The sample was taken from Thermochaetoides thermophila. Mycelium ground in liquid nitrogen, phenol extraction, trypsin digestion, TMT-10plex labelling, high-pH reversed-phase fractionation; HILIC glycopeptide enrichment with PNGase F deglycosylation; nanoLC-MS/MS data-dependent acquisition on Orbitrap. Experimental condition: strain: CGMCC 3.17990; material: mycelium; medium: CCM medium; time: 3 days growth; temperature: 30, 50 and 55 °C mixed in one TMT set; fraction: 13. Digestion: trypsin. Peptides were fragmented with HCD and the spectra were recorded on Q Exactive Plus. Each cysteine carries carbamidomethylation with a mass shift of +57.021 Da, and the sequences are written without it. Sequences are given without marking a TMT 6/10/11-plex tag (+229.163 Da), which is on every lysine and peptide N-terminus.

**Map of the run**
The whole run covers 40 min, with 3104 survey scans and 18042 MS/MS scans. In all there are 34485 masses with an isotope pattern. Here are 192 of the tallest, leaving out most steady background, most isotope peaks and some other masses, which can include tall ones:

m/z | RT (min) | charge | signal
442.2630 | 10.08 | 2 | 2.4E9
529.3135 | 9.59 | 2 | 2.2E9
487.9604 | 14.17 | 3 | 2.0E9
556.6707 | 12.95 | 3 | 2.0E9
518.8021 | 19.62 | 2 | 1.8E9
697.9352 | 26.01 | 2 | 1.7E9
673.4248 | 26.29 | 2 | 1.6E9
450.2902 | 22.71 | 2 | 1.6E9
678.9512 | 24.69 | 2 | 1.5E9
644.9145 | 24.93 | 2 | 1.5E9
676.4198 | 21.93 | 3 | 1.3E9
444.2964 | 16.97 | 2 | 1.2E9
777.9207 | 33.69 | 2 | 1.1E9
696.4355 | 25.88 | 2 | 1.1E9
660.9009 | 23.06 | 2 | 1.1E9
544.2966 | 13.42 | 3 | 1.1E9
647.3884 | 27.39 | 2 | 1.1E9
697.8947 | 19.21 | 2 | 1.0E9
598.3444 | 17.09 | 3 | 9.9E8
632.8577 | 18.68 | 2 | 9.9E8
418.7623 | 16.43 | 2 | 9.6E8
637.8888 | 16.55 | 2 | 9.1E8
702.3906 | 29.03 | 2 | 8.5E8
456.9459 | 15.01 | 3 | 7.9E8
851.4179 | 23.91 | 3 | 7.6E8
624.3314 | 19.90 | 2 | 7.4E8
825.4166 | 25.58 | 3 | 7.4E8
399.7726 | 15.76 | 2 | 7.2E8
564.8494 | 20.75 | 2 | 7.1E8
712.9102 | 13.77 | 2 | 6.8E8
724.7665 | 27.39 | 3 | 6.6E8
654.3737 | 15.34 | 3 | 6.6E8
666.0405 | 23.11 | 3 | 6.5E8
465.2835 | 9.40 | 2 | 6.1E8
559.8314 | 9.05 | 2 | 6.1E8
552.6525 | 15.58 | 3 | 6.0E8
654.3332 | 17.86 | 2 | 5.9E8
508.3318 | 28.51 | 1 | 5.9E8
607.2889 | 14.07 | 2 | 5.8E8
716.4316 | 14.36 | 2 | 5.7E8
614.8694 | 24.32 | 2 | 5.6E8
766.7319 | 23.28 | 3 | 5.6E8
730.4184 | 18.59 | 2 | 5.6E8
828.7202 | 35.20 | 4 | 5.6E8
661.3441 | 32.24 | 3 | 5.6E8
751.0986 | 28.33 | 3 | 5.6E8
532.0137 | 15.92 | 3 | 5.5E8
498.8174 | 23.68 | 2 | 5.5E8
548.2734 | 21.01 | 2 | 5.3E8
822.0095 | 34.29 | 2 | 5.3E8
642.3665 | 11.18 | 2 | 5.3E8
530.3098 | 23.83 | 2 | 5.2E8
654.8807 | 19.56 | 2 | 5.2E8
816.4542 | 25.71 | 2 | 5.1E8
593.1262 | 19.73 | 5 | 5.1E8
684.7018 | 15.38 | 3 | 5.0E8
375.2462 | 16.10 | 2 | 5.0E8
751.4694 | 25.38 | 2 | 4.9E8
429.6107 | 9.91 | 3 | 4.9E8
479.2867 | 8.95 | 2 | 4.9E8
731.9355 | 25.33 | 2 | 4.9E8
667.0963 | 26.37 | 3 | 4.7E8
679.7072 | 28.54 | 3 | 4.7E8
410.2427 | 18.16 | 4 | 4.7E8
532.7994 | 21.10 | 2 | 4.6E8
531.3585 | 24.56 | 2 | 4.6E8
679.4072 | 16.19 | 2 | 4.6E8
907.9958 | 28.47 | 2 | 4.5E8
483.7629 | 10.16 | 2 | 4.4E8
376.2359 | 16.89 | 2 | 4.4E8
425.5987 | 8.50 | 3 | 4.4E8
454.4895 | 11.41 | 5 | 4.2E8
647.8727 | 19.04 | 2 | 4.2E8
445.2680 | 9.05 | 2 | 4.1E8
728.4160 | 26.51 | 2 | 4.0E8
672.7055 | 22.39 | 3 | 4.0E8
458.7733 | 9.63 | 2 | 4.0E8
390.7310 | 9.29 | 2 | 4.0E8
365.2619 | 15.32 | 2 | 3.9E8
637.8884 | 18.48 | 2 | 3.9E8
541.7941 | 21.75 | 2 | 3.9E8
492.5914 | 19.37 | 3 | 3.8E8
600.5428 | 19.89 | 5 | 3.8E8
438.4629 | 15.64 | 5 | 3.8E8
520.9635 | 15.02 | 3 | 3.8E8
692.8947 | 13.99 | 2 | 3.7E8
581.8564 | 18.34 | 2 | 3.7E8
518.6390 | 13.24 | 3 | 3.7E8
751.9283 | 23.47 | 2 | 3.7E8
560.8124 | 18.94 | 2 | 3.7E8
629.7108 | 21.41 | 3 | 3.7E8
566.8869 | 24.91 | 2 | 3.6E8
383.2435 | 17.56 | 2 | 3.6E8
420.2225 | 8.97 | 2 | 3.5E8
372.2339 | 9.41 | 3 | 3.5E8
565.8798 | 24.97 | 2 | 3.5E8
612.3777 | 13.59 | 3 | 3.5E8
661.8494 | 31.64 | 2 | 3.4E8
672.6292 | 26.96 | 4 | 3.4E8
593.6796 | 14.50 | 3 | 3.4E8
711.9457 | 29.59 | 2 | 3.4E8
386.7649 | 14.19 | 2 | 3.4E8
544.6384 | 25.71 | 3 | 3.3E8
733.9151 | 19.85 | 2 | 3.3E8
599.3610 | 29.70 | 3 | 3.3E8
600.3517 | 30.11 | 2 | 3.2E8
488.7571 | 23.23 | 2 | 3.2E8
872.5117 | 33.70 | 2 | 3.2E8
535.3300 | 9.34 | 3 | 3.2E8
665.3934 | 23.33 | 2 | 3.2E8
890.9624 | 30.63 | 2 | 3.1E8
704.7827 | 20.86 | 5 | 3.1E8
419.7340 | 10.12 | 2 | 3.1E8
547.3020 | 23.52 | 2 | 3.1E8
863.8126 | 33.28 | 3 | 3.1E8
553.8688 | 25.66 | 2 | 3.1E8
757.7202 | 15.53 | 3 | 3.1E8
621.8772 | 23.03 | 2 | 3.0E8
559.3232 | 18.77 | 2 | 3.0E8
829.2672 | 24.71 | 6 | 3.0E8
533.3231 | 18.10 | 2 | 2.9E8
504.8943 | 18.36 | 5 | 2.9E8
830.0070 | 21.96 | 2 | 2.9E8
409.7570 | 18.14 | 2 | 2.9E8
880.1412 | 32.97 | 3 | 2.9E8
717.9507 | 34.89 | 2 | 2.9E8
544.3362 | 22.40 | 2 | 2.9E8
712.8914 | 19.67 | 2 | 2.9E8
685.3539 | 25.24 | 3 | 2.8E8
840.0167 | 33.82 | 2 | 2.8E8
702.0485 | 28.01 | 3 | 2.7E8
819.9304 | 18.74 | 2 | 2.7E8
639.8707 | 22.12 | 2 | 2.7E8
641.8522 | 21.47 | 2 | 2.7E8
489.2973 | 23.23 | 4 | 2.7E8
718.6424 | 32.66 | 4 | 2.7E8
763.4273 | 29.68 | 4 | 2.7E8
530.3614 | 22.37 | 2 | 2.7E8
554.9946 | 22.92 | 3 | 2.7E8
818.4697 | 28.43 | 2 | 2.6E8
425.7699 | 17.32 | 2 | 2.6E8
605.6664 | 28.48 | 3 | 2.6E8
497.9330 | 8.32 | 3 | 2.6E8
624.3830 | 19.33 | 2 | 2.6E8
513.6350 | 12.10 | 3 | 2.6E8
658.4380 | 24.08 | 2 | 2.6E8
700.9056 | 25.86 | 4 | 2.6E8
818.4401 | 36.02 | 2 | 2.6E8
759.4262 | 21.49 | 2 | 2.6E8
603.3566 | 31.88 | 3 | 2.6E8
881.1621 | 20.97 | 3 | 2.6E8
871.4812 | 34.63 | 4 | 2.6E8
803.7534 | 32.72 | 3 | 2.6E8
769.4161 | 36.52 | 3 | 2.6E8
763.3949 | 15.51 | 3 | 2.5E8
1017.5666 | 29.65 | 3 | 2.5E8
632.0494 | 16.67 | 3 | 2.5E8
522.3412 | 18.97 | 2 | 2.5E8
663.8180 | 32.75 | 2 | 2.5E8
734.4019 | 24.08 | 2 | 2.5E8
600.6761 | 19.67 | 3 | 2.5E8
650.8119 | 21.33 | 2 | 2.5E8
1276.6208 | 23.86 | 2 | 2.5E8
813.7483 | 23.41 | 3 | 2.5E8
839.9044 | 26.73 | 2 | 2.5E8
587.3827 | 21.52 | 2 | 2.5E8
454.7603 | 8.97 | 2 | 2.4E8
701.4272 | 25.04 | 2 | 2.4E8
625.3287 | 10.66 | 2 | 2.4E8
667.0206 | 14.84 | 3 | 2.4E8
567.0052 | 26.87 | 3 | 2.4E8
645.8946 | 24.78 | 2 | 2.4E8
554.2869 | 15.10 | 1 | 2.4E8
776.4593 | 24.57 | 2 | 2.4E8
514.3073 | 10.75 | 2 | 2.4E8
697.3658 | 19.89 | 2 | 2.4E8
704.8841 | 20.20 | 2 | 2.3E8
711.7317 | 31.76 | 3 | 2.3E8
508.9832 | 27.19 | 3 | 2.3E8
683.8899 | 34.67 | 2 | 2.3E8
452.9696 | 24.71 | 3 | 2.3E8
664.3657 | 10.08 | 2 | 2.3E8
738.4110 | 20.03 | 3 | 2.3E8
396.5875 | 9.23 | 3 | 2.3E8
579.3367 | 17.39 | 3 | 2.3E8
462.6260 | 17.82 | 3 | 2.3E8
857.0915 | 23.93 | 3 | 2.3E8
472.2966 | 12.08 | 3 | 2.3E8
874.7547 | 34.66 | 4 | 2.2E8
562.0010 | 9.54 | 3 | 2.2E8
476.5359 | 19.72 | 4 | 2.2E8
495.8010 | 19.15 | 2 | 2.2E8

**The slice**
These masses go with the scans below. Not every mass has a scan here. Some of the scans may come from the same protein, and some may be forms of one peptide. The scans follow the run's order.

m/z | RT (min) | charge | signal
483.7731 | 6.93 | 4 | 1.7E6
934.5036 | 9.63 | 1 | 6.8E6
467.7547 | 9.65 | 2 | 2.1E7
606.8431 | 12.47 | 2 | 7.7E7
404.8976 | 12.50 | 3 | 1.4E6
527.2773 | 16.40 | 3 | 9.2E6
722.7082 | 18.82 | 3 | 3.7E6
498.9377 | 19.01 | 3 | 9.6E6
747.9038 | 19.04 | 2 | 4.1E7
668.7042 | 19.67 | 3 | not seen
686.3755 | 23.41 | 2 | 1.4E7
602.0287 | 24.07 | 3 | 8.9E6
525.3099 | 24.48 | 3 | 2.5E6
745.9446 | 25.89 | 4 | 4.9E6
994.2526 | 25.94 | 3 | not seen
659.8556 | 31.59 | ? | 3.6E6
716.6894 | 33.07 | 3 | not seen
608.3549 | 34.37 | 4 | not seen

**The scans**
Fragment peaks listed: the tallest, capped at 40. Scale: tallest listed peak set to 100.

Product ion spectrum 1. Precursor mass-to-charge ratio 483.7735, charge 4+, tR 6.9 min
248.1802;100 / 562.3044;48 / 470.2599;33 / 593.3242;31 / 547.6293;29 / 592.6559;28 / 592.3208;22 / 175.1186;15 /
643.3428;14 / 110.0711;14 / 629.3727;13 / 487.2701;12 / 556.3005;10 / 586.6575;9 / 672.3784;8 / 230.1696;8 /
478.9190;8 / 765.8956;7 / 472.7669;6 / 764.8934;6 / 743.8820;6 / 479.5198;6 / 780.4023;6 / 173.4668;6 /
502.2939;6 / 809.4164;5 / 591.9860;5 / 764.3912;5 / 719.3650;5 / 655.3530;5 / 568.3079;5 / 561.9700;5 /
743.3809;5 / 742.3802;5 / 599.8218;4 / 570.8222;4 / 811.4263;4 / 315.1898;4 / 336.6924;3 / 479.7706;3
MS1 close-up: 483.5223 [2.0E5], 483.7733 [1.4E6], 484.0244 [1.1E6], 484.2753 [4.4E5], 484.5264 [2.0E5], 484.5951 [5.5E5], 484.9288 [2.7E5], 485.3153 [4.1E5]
Peak labels: no assignments
Peptide call: none found

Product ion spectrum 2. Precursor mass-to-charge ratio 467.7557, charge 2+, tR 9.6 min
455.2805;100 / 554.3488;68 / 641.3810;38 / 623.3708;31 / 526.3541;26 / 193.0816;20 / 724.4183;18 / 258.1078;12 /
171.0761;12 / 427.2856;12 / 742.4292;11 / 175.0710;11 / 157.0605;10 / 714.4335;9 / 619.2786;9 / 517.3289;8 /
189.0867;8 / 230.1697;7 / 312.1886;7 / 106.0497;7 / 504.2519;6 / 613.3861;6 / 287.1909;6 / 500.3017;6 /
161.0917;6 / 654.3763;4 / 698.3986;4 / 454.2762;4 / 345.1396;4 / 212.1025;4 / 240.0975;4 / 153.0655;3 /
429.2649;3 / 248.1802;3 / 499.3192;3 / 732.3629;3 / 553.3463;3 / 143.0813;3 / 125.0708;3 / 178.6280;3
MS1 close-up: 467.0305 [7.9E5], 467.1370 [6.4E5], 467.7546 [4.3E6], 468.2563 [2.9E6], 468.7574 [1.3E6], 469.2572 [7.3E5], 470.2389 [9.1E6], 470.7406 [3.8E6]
Peak labels:
* 106.0497 = y1
* 161.0917 = int. ST-CO
* 171.0761 = int. ST-H2O
* 175.0710 = y2-H2O
* 189.0867 = int. ST
* 193.0816 = y2
* 230.1697 = tag ion
* 287.1909 = b1
* 427.2856 = a3
* 455.2805 = b3
* 526.3541 = a4
* 554.3488 = b4
* 613.3861 = a5
* 623.3708 = b5-H2O
* 641.3810 = b5
* 714.4335 = a6
* 724.4183 = b6-H2O
* 742.4292 = b6
Peptide call: GPAVSTSS [99%]
Source protein: Ribosomal protein L37 (CTHT_0011850, G0S101, Chaetomium thermophilum)

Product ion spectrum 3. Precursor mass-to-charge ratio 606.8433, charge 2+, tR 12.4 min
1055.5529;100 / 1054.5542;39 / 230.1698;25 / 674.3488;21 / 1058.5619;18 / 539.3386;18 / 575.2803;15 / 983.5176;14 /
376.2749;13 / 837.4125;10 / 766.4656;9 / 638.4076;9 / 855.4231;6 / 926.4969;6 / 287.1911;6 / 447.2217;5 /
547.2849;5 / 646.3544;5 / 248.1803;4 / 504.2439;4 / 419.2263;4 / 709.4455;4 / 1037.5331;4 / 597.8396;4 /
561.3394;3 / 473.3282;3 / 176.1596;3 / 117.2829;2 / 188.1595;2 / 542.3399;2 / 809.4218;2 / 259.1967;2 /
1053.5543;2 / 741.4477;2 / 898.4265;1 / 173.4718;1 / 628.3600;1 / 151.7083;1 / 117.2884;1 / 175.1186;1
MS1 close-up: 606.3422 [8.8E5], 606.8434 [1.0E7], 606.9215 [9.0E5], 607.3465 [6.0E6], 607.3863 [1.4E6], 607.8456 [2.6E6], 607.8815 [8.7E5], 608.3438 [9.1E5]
Peak labels:
* 230.1698 = tag ion
* 259.1967 = a1
* 287.1911 = b1
* 376.2749 = y1
* 419.2263 = a2
* 447.2217 = b2
* 504.2439 = b3
* 539.3386 = y2
* 547.2849 = a4
* 575.2803 = b4
* 597.8396 = p-H2O++
* 638.4076 = y3
* 646.3544 = a5
* 674.3488 = b5
* 709.4455 = y4
* 766.4656 = y5
* 809.4218 = a6
* 837.4125 = b6
* 926.4969 = y6
Peptide call: GCGAVYK [99%]
Source protein: Uncharacterized protein (CTHT_0060070, G0SEX8, Chaetomium thermophilum)

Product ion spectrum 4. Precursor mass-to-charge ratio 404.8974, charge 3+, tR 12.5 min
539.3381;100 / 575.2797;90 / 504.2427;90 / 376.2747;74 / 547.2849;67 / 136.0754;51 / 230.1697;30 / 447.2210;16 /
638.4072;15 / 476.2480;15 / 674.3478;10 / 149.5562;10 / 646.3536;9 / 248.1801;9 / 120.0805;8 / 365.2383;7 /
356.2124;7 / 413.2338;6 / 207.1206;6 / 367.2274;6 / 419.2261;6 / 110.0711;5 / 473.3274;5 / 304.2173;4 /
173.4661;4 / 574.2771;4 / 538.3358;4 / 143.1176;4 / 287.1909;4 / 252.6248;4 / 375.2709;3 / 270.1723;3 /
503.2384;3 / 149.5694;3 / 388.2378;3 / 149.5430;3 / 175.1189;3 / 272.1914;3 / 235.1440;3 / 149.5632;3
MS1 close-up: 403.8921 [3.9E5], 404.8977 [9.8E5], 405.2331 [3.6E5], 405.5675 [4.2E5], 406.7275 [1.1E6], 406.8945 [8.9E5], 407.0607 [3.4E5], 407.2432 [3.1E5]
Same neutral mass as scan 3, in a different charge state and at about the same time. Shared peaks include scan 3's b1, b2, b3, b4, b5, y1, y2 and y3.
Peak labels:
* 136.0754 = immonium Y
* 230.1697 = tag ion
* 270.1723 = y2++
* 287.1909 = b1
* 376.2747 = y1
* 419.2261 = a2
* 447.2210 = b2
* 476.2480 = a3
* 504.2427 = b3
* 539.3381 = y2
* 547.2849 = a4
* 575.2797 = b4
* 638.4072 = y3
* 646.3536 = a5
* 674.3478 = b5
Peptide call: GCGAVYK [99%]
Source protein: Uncharacterized protein (CTHT_0060070, G0SEX8, Chaetomium thermophilum)

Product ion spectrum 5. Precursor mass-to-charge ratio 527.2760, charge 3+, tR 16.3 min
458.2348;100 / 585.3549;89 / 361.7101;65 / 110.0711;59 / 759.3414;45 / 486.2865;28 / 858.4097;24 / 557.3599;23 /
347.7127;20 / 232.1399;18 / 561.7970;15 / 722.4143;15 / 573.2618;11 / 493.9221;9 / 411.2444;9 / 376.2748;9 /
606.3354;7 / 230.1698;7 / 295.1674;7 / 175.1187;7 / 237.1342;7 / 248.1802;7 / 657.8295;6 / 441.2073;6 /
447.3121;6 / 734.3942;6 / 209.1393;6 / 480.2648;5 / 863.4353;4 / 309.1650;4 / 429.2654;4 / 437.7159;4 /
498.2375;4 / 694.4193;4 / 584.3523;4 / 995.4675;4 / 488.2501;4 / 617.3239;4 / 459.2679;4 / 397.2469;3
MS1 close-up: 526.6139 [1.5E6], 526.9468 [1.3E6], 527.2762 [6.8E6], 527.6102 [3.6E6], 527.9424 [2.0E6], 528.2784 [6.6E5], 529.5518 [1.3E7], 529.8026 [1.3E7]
Peak labels:
* 110.0711 = immonium H
* 175.1187 = y1
* 209.1393 = int. VH-CO
* 230.1698 = tag ion
* 232.1399 = y2
* 237.1342 = int. VH
* 361.7101 = b5++
* 411.2444 = b6++
* 429.2654 = b2
* 441.2073 = y4-NH3
* 458.2348 = y4
* 486.2865 = b3
* 498.2375 = y8++
* 557.3599 = a4
* 561.7970 = b8++
* 573.2618 = y5
* 585.3549 = b4
* 694.4193 = a5
* 722.4143 = b5
* 759.3414 = y6
* 858.4097 = y7
* 995.4675 = y8
Peptide call: AQGVHVWDPEGR [99%]
Source protein: Ornithine aminotransferase (CTHT_0070940, G0SFI4, Chaetomium thermophilum)

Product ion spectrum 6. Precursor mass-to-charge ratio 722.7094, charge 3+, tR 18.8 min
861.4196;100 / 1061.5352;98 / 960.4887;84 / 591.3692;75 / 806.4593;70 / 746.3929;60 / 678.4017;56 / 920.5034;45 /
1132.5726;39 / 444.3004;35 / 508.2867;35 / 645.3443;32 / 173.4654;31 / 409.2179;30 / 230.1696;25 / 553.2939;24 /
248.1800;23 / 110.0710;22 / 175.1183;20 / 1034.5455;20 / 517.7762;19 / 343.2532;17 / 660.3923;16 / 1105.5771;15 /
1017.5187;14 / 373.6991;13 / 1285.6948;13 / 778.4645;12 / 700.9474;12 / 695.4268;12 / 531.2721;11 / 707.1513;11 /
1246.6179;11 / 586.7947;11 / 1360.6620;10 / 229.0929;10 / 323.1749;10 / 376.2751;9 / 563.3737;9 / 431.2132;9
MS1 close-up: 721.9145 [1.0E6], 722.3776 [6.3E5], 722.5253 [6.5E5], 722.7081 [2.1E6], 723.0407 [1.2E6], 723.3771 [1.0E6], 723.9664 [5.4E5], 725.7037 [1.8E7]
Peak labels:
* 110.0710 = immonium H
* 175.1183 = y1
* 229.0929 = int. NN
* 230.1696 = tag ion
* 323.1749 = y5++
* 343.2532 = b1
* 373.6991 = y6++
* 409.2179 = y3
* 431.2132 = y7++
* 444.3004 = b2
* 508.2867 = y4
* 531.2721 = y9++
* 563.3737 = a3
* 591.3692 = b3
* 645.3443 = y5
* 660.3923 = b4-H2O
* 678.4017 = b4
* 746.3929 = y6
* 778.4645 = a5
* 806.4593 = b5
* 861.4196 = y7
* 920.5034 = b6
* 960.4887 = y8
* 1017.5187 = b7-NH3
* 1034.5455 = b7
* 1061.5352 = y9
* 1105.5771 = b8
* 1132.5726 = y10
* 1246.6179 = y11
* 1360.6620 = y12
Peptide call: LTFSQNNATVDTHVYAR [99%]
Source protein: Acylglycerone-phosphate reductase-like protein (CTHT_0037250, G0S7W7, Chaetomium thermophilum)

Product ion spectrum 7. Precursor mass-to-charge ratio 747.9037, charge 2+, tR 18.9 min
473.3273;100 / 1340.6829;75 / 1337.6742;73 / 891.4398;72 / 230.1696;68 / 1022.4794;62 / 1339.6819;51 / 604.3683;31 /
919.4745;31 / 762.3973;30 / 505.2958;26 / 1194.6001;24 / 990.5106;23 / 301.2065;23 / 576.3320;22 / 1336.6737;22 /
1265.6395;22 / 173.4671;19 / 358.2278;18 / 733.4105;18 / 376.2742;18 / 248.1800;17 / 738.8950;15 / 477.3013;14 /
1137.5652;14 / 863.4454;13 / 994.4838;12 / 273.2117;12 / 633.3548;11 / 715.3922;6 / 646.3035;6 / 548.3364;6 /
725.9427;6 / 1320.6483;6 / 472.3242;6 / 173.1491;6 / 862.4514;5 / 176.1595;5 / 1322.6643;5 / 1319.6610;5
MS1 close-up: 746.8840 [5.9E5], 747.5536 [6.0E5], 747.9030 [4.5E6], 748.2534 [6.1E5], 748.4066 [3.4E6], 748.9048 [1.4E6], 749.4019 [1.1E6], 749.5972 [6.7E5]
Peak labels:
* 230.1696 = tag ion
* 273.2117 = a1
* 301.2065 = b1
* 358.2278 = b2
* 376.2742 = y1
* 473.3273 = y2
* 477.3013 = a3
* 505.2958 = b3
* 548.3364 = a4
* 576.3320 = b4
* 604.3683 = y3
* 633.3548 = b5
* 733.4105 = y4
* 738.8950 = p-H2O++
* 762.3973 = b6
* 862.4514 = y5
* 863.4454 = a7
* 891.4398 = b7
* 919.4745 = y6
* 990.5106 = y7
* 994.4838 = a8
* 1022.4794 = b8
* 1194.6001 = y9
Peptide call: AGFAGEEMPK [99%]
Source protein: Actin-related protein 4 (CTHT_0055020, G0SBW4, Chaetomium thermophilum)

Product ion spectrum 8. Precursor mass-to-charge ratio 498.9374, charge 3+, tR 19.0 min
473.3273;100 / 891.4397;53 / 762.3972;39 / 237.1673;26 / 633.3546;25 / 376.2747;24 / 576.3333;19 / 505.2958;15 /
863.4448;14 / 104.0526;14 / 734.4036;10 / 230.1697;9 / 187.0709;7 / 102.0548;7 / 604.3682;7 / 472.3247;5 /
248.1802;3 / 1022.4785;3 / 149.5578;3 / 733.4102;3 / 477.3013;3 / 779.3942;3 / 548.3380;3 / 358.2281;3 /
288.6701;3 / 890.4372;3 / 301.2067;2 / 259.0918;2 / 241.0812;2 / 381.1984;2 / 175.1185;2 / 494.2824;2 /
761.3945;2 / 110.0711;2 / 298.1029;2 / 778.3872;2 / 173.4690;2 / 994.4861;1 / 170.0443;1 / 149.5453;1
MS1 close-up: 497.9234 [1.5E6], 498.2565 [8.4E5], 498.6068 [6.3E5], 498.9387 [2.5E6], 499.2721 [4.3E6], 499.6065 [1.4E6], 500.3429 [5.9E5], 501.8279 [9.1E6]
The same neutral mass as scan 7, at another charge and at about the same time. The peaks in common include that scan's b5, b6, b7, b8, y1, y2, y3 and y4.
Peak labels:
* 102.0548 = immonium E
* 104.0526 = immonium M
* 187.0709 = int. GE
* 230.1697 = tag ion
* 237.1673 = y2++
* 241.0812 = int. EE-H2O
* 259.0918 = int. EE
* 301.2067 = b1
* 358.2281 = b2
* 376.2747 = y1
* 473.3273 = y2
* 477.3013 = a3
* 505.2958 = b3
* 548.3380 = a4
* 576.3333 = b4
* 604.3682 = y3
* 633.3546 = b5
* 733.4102 = y4
* 734.4036 = a6
* 762.3972 = b6
* 863.4448 = a7
* 891.4397 = b7
* 994.4861 = a8
* 1022.4785 = b8
Peptide call: AGFAGEEMPK [99%]
Source protein: Actin-related protein 4 (CTHT_0055020, G0SBW4, Chaetomium thermophilum)

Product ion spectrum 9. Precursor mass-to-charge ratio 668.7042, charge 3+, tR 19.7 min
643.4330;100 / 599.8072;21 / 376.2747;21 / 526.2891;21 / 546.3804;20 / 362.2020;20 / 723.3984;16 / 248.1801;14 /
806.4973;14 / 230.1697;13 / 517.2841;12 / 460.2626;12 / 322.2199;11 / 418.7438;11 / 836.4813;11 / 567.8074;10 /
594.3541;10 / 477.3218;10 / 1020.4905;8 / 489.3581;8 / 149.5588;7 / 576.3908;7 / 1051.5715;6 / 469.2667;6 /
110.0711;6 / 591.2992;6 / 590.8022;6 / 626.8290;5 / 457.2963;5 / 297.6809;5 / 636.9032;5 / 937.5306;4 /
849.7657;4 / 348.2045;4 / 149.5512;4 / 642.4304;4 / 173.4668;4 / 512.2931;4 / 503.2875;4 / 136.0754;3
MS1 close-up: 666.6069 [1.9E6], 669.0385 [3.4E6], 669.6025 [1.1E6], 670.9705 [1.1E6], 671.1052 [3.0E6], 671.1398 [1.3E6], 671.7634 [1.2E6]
Peak labels:
* 110.0711 = immonium H
* 136.0754 = immonium Y
* 230.1697 = tag ion
* 297.6809 = b3++
* 322.2199 = y4++
* 362.2020 = b4++
* 376.2747 = y1
* 418.7438 = b5++
* 457.2963 = b2
* 460.2626 = b6-H2O++
* 469.2667 = b6++
* 489.3581 = y2
* 517.2841 = b7-H2O++
* 526.2891 = b7++
* 546.3804 = y3
* 590.8022 = b8-H2O++
* 591.2992 = b8-NH3++
* 594.3541 = b3
* 599.8072 = b8++
* 643.4330 = y4
* 723.3984 = b4
* 806.4973 = y5
* 836.4813 = b5
* 937.5306 = b6
* 1051.5715 = b7
Peptide call: LNHELTNM[Oxidation]YPGLK [99%]
Source protein: Actin-related protein 4 (CTHT_0055020, G0SBW4, Chaetomium thermophilum)

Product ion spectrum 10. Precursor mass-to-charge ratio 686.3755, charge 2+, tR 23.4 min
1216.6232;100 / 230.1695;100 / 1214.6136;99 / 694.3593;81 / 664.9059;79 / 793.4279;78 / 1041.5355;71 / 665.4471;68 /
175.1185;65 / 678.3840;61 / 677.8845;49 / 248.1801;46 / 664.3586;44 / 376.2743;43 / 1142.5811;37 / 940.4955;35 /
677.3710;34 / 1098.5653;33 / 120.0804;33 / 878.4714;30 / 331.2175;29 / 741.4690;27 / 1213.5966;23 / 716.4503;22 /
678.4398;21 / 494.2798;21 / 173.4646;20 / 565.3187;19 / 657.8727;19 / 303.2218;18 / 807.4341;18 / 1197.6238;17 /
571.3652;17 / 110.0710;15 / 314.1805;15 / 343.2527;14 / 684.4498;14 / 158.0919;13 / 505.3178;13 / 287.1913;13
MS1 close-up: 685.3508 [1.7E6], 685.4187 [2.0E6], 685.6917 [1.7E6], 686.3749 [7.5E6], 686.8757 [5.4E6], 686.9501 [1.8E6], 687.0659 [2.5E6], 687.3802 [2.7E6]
Peak labels:
* 120.0804 = immonium F
* 158.0919 = y1-NH3
* 175.1185 = y1
* 230.1695 = tag ion
* 303.2218 = a1
* 314.1805 = y3-NH3
* 331.2175 = b1
* 494.2798 = b2
* 565.3187 = b3
* 677.3710 = p-H2O++
* 694.3593 = b4
* 793.4279 = b5
* 807.4341 = y7
* 878.4714 = y8
* 940.4955 = b6
* 1041.5355 = b7
* 1098.5653 = b8
* 1197.6238 = b9
Peptide call: TYAEVFTGVR [99%]
Source protein: nicotinate phosphoribosyltransferase (CTHT_0058370, G0SCT6, Chaetomium thermophilum)

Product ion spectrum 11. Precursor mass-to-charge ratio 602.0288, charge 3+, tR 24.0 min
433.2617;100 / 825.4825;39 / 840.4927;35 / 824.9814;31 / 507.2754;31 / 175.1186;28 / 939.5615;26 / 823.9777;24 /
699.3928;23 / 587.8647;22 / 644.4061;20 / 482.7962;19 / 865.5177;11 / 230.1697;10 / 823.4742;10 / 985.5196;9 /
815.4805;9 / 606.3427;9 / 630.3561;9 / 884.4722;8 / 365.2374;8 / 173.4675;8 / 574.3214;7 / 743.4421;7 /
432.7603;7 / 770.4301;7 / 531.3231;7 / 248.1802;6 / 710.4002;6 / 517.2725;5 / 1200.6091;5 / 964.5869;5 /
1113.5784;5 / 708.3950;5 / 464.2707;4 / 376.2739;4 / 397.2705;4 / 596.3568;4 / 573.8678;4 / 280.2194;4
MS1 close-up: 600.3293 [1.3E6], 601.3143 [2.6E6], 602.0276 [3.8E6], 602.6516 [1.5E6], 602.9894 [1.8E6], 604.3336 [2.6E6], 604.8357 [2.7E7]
Peak labels:
* 175.1186 = y1
* 230.1697 = tag ion
* 433.2617 = b3++
* 482.7962 = b4++
* 517.2725 = y4
* 531.3231 = b5++
* 587.8647 = b6++
* 596.3568 = p-NH3+++
* 630.3561 = y5
* 644.4061 = b7++
* 743.4421 = y6
* 815.4805 = b10++
* 823.4742 = y7-NH3
* 840.4927 = y7
* 865.5177 = b3
* 939.5615 = y8
* 964.5869 = b4
Peptide call: KYDVPLLINDR [99%]
Source protein: Thiamine biosynthetic bifunctional enzyme-like protein (CTHT_0024040, G0S545, Chaetomium thermophilum)

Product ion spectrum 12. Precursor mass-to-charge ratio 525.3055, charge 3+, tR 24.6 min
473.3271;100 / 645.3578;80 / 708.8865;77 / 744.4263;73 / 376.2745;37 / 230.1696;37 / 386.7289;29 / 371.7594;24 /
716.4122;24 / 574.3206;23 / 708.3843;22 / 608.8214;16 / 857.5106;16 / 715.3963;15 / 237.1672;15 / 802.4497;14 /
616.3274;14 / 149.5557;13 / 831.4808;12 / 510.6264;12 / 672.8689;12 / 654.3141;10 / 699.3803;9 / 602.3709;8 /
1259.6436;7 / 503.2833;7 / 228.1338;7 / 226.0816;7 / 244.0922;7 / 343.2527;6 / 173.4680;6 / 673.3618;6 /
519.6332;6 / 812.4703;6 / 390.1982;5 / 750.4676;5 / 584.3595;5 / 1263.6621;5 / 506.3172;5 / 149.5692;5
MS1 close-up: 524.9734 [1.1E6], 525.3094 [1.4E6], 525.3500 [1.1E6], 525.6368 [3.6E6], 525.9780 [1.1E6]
Peak labels:
* 226.0816 = int. NE-H2O
* 228.1338 = int. LN
* 230.1696 = tag ion
* 237.1672 = y2++
* 244.0922 = int. NE
* 376.2745 = y1
* 390.1982 = b1
* 473.3271 = y2
* 503.2833 = b2
* 574.3206 = b3
* 584.3595 = y3-H2O
* 602.3709 = y3
* 645.3578 = b4
* 699.3803 = y4-NH3
* 716.4122 = y4
* 744.4263 = b5
* 812.4703 = y5-NH3
* 857.5106 = b6
Peptide call: CLAAVLNEPK picked at isotope +1 [80%]; or CLAAVLN[Deamidated]EPK [10%]
The extra dalton could be deamidation or an isotope peak.
Source protein: Mitochondrial intermediate peptidase (CTHT_0053100, G0SDV2, Chaetomium thermophilum)

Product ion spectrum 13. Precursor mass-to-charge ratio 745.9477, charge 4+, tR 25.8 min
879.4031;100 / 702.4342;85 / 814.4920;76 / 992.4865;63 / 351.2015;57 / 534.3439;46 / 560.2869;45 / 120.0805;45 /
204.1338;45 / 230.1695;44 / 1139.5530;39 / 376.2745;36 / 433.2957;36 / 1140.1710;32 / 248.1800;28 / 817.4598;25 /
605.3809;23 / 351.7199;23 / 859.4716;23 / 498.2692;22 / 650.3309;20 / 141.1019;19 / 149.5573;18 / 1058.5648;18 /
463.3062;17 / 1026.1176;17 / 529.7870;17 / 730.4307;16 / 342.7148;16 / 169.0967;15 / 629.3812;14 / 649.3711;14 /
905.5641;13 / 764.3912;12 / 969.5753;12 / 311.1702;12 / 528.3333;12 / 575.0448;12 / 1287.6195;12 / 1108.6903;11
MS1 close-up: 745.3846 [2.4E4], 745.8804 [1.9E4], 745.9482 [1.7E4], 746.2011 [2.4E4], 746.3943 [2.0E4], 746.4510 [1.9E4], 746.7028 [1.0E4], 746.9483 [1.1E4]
Peak labels:
* 141.1019 = int. PA-CO
* 169.0967 = int. PA
* 230.1695 = tag ion
* 311.1702 = int. PNV
* 342.7148 = y5-H2O++
* 351.7199 = y5++
* 376.2745 = y1
* 433.2957 = y2
* 528.3333 = b3
* 534.3439 = y3
* 605.3809 = y4
* 629.3812 = b4
* 702.4342 = y5
* 730.4307 = b5
* 814.4920 = b11++
* 817.4598 = y6
* 859.4716 = b6
* 905.5641 = y13++
* 969.5753 = b14++
* 1026.1176 = b15++
* 1058.5648 = b8
* 1140.1710 = b17++
Peptide call: AVQTTEQAIVKPNVLLDPATGK [99%]
Source protein: Exo-beta-1,3-glucanase-like protein (CTHT_0021860, G0S3N2, Chaetomium thermophilum)

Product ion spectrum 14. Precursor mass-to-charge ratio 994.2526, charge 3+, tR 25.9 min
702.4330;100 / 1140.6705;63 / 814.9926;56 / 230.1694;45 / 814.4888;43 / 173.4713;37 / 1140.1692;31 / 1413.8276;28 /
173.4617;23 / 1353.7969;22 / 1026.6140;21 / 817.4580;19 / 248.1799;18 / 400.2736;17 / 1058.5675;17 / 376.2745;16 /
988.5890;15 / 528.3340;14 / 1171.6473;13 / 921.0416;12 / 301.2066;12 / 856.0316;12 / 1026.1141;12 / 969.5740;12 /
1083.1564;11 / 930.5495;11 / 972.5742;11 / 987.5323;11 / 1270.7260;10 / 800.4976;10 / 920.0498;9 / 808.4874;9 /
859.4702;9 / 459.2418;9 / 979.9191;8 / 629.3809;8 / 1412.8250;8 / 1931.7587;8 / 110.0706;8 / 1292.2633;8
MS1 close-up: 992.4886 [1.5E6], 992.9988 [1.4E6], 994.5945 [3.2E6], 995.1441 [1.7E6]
The same neutral mass as scan 13, at another charge and at about the same time. The peaks in common include scan 13's b8, b11++, b14++, b15++, b17++, y1, y5 and y6.
Peak labels:
* 230.1694 = tag ion
* 301.2066 = b1
* 376.2745 = y1
* 400.2736 = b2
* 528.3340 = b3
* 629.3809 = b4
* 702.4330 = y5
* 814.4888 = b11++
* 814.9926 = b11++ iso1
* 817.4580 = y6
* 856.0316 = y12++
* 859.4702 = b6
* 920.0498 = b13++
* 930.5495 = y7
* 969.5740 = b14++
* 987.5323 = b7
* 988.5890 = p-NH3+++
* 1026.1141 = b15++
* 1026.6140 = b15++ iso1
* 1058.5675 = b8
* 1140.1692 = b17++
* 1140.6705 = b17++ iso1
* 1171.6473 = b9
* 1270.7260 = b10
* 1353.7969 = y11
Peptide call: AVQTTEQAIVKPNVLLDPATGK [90%]
Source protein: Exo-beta-1,3-glucanase-like protein (CTHT_0021860, G0S3N2, Chaetomium thermophilum)

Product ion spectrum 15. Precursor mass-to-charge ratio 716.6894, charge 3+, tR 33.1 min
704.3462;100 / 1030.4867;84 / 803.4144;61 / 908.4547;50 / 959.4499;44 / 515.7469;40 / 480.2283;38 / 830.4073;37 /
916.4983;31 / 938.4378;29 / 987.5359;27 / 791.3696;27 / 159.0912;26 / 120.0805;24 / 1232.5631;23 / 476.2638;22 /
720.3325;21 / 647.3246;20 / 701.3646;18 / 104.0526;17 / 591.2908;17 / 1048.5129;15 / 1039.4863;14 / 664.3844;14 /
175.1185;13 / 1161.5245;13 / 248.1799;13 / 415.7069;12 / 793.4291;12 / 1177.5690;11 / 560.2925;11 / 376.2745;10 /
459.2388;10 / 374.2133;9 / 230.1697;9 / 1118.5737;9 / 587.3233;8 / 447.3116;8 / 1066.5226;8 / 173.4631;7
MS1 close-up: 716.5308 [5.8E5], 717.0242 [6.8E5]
Peak labels:
* 104.0526 = immonium M
* 159.0912 = immonium W
* 175.1185 = y1
* 230.1697 = tag ion
* 374.2133 = y4
* 560.2925 = y5
* 587.3233 = b3
* 647.3246 = y6
* 701.3646 = b5
* 704.3462 = y7
* 803.4144 = y8
* 830.4073 = b6
* 916.4983 = y9
* 959.4499 = b7
* 987.5359 = y10
* 1030.4867 = b8
* 1118.5737 = y11
* 1161.5245 = b9
* 1232.5631 = b10
Peptide call: LEDGGEEAMALVGSWGAAR [99%]
Source protein: Mitochondrial intermediate peptidase (CTHT_0053100, G0SDV2, Chaetomium thermophilum)

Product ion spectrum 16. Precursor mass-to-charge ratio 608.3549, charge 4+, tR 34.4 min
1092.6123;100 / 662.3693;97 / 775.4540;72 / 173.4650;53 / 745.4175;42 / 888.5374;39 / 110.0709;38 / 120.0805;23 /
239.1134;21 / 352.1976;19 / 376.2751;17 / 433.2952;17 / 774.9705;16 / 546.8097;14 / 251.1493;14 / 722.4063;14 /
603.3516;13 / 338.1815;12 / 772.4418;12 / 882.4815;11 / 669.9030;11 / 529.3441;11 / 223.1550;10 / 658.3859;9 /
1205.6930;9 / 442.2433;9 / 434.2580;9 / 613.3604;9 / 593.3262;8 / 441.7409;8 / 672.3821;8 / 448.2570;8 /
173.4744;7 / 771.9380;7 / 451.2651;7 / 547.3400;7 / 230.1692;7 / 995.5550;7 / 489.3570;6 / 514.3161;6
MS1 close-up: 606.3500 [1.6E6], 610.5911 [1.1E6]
Peak labels:
* 110.0709 = immonium H
* 120.0805 = immonium F
* 223.1550 = int. HL-CO
* 230.1692 = tag ion
* 239.1134 = int. TH
* 251.1493 = int. HL
* 338.1815 = int. VTH
* 352.1976 = int. THL
* 434.2580 = b2
* 441.7409 = y7++
* 442.2433 = y7++ iso1
* 448.2570 = y11+++
* 451.2651 = int. LVTH
* 529.3441 = y4
* 546.8097 = y9++
* 547.3400 = b3
* 603.3516 = y10++
* 613.3604 = b9++
* 658.3859 = y5
* 662.3693 = b4
* 669.9030 = b10++
* 672.3821 = b16+++
* 722.4063 = y12++
* 745.4175 = y6
* 771.9380 = y13++
* 772.4418 = y13++ iso1
* 774.9705 = b12++
* 775.4540 = b5
* 882.4815 = y7
* 888.5374 = b6
* 995.5550 = y8
* 1092.6123 = y9
* 1205.6930 = y10
Peptide call: GFLDLLVTHLPLHSEILQR [99%]
Source protein: Uncharacterized protein (CTHT_0067380, G0SGS4, Chaetomium thermophilum)

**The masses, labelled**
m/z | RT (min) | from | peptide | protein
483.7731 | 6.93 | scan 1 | unassigned | -
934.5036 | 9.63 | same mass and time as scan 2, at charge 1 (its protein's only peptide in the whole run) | GPAVSTSS | Ribosomal protein L37 (G0S101) (rests on one peptide)
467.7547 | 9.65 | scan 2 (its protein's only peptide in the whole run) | GPAVSTSS | Ribosomal protein L37 (G0S101) (rests on one peptide)
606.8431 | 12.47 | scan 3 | GCGAVYK | Uncharacterized protein (G0SEX8)
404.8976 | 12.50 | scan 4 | GCGAVYK | Uncharacterized protein (G0SEX8)
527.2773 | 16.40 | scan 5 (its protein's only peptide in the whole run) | AQGVHVWDPEGR | Ornithine aminotransferase (G0SFI4) (rests on one peptide)
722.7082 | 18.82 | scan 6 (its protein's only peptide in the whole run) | LTFSQNNATVDTHVYAR | Acylglycerone-phosphate reductase-like protein (G0S7W7) (rests on one peptide)
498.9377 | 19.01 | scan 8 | AGFAGEEMPK | Actin-related protein 4 (G0SBW4)
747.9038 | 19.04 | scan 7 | AGFAGEEMPK | Actin-related protein 4 (G0SBW4)
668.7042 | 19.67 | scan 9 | LNHELTNM[Oxidation]YPGLK | Actin-related protein 4 (G0SBW4)
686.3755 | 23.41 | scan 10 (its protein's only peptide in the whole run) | TYAEVFTGVR | nicotinate phosphoribosyltransferase (G0SCT6) (rests on one peptide)
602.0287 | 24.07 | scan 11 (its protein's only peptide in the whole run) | KYDVPLLINDR | Thiamine biosynthetic bifunctional enzyme-like protein (G0S545) (rests on one peptide)
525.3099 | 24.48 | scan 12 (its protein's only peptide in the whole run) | CLAAVLNEPK picked at isotope +1 (uncertain) | Mitochondrial intermediate peptidase (G0SDV2) (rests on one peptide)
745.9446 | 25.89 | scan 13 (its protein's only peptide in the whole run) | AVQTTEQAIVKPNVLLDPATGK | Exo-beta-1,3-glucanase-like protein (G0S3N2) (rests on one peptide)
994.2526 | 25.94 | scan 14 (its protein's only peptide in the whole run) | AVQTTEQAIVKPNVLLDPATGK | Exo-beta-1,3-glucanase-like protein (G0S3N2) (rests on one peptide)
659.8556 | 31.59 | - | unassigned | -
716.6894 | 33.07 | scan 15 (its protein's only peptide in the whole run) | LEDGGEEAMALVGSWGAAR | Mitochondrial intermediate peptidase (G0SDV2) (rests on one peptide)
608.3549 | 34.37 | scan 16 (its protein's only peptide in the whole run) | GFLDLLVTHLPLHSEILQR | Uncharacterized protein (G0SGS4) (rests on one peptide)

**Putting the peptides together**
- Scans 7, 8 and 9: 2 peptides of Actin-related protein 4 (CTHT_0055020, G0SBW4, Chaetomium thermophilum). These scans cover residues 35-44 and 404-416 of its 468 residues.
- Scans 12 and 15: 2 peptides of Mitochondrial intermediate peptidase (CTHT_0053100, G0SDV2, Chaetomium thermophilum). These scans cover residues 795-823 of its 830 residues.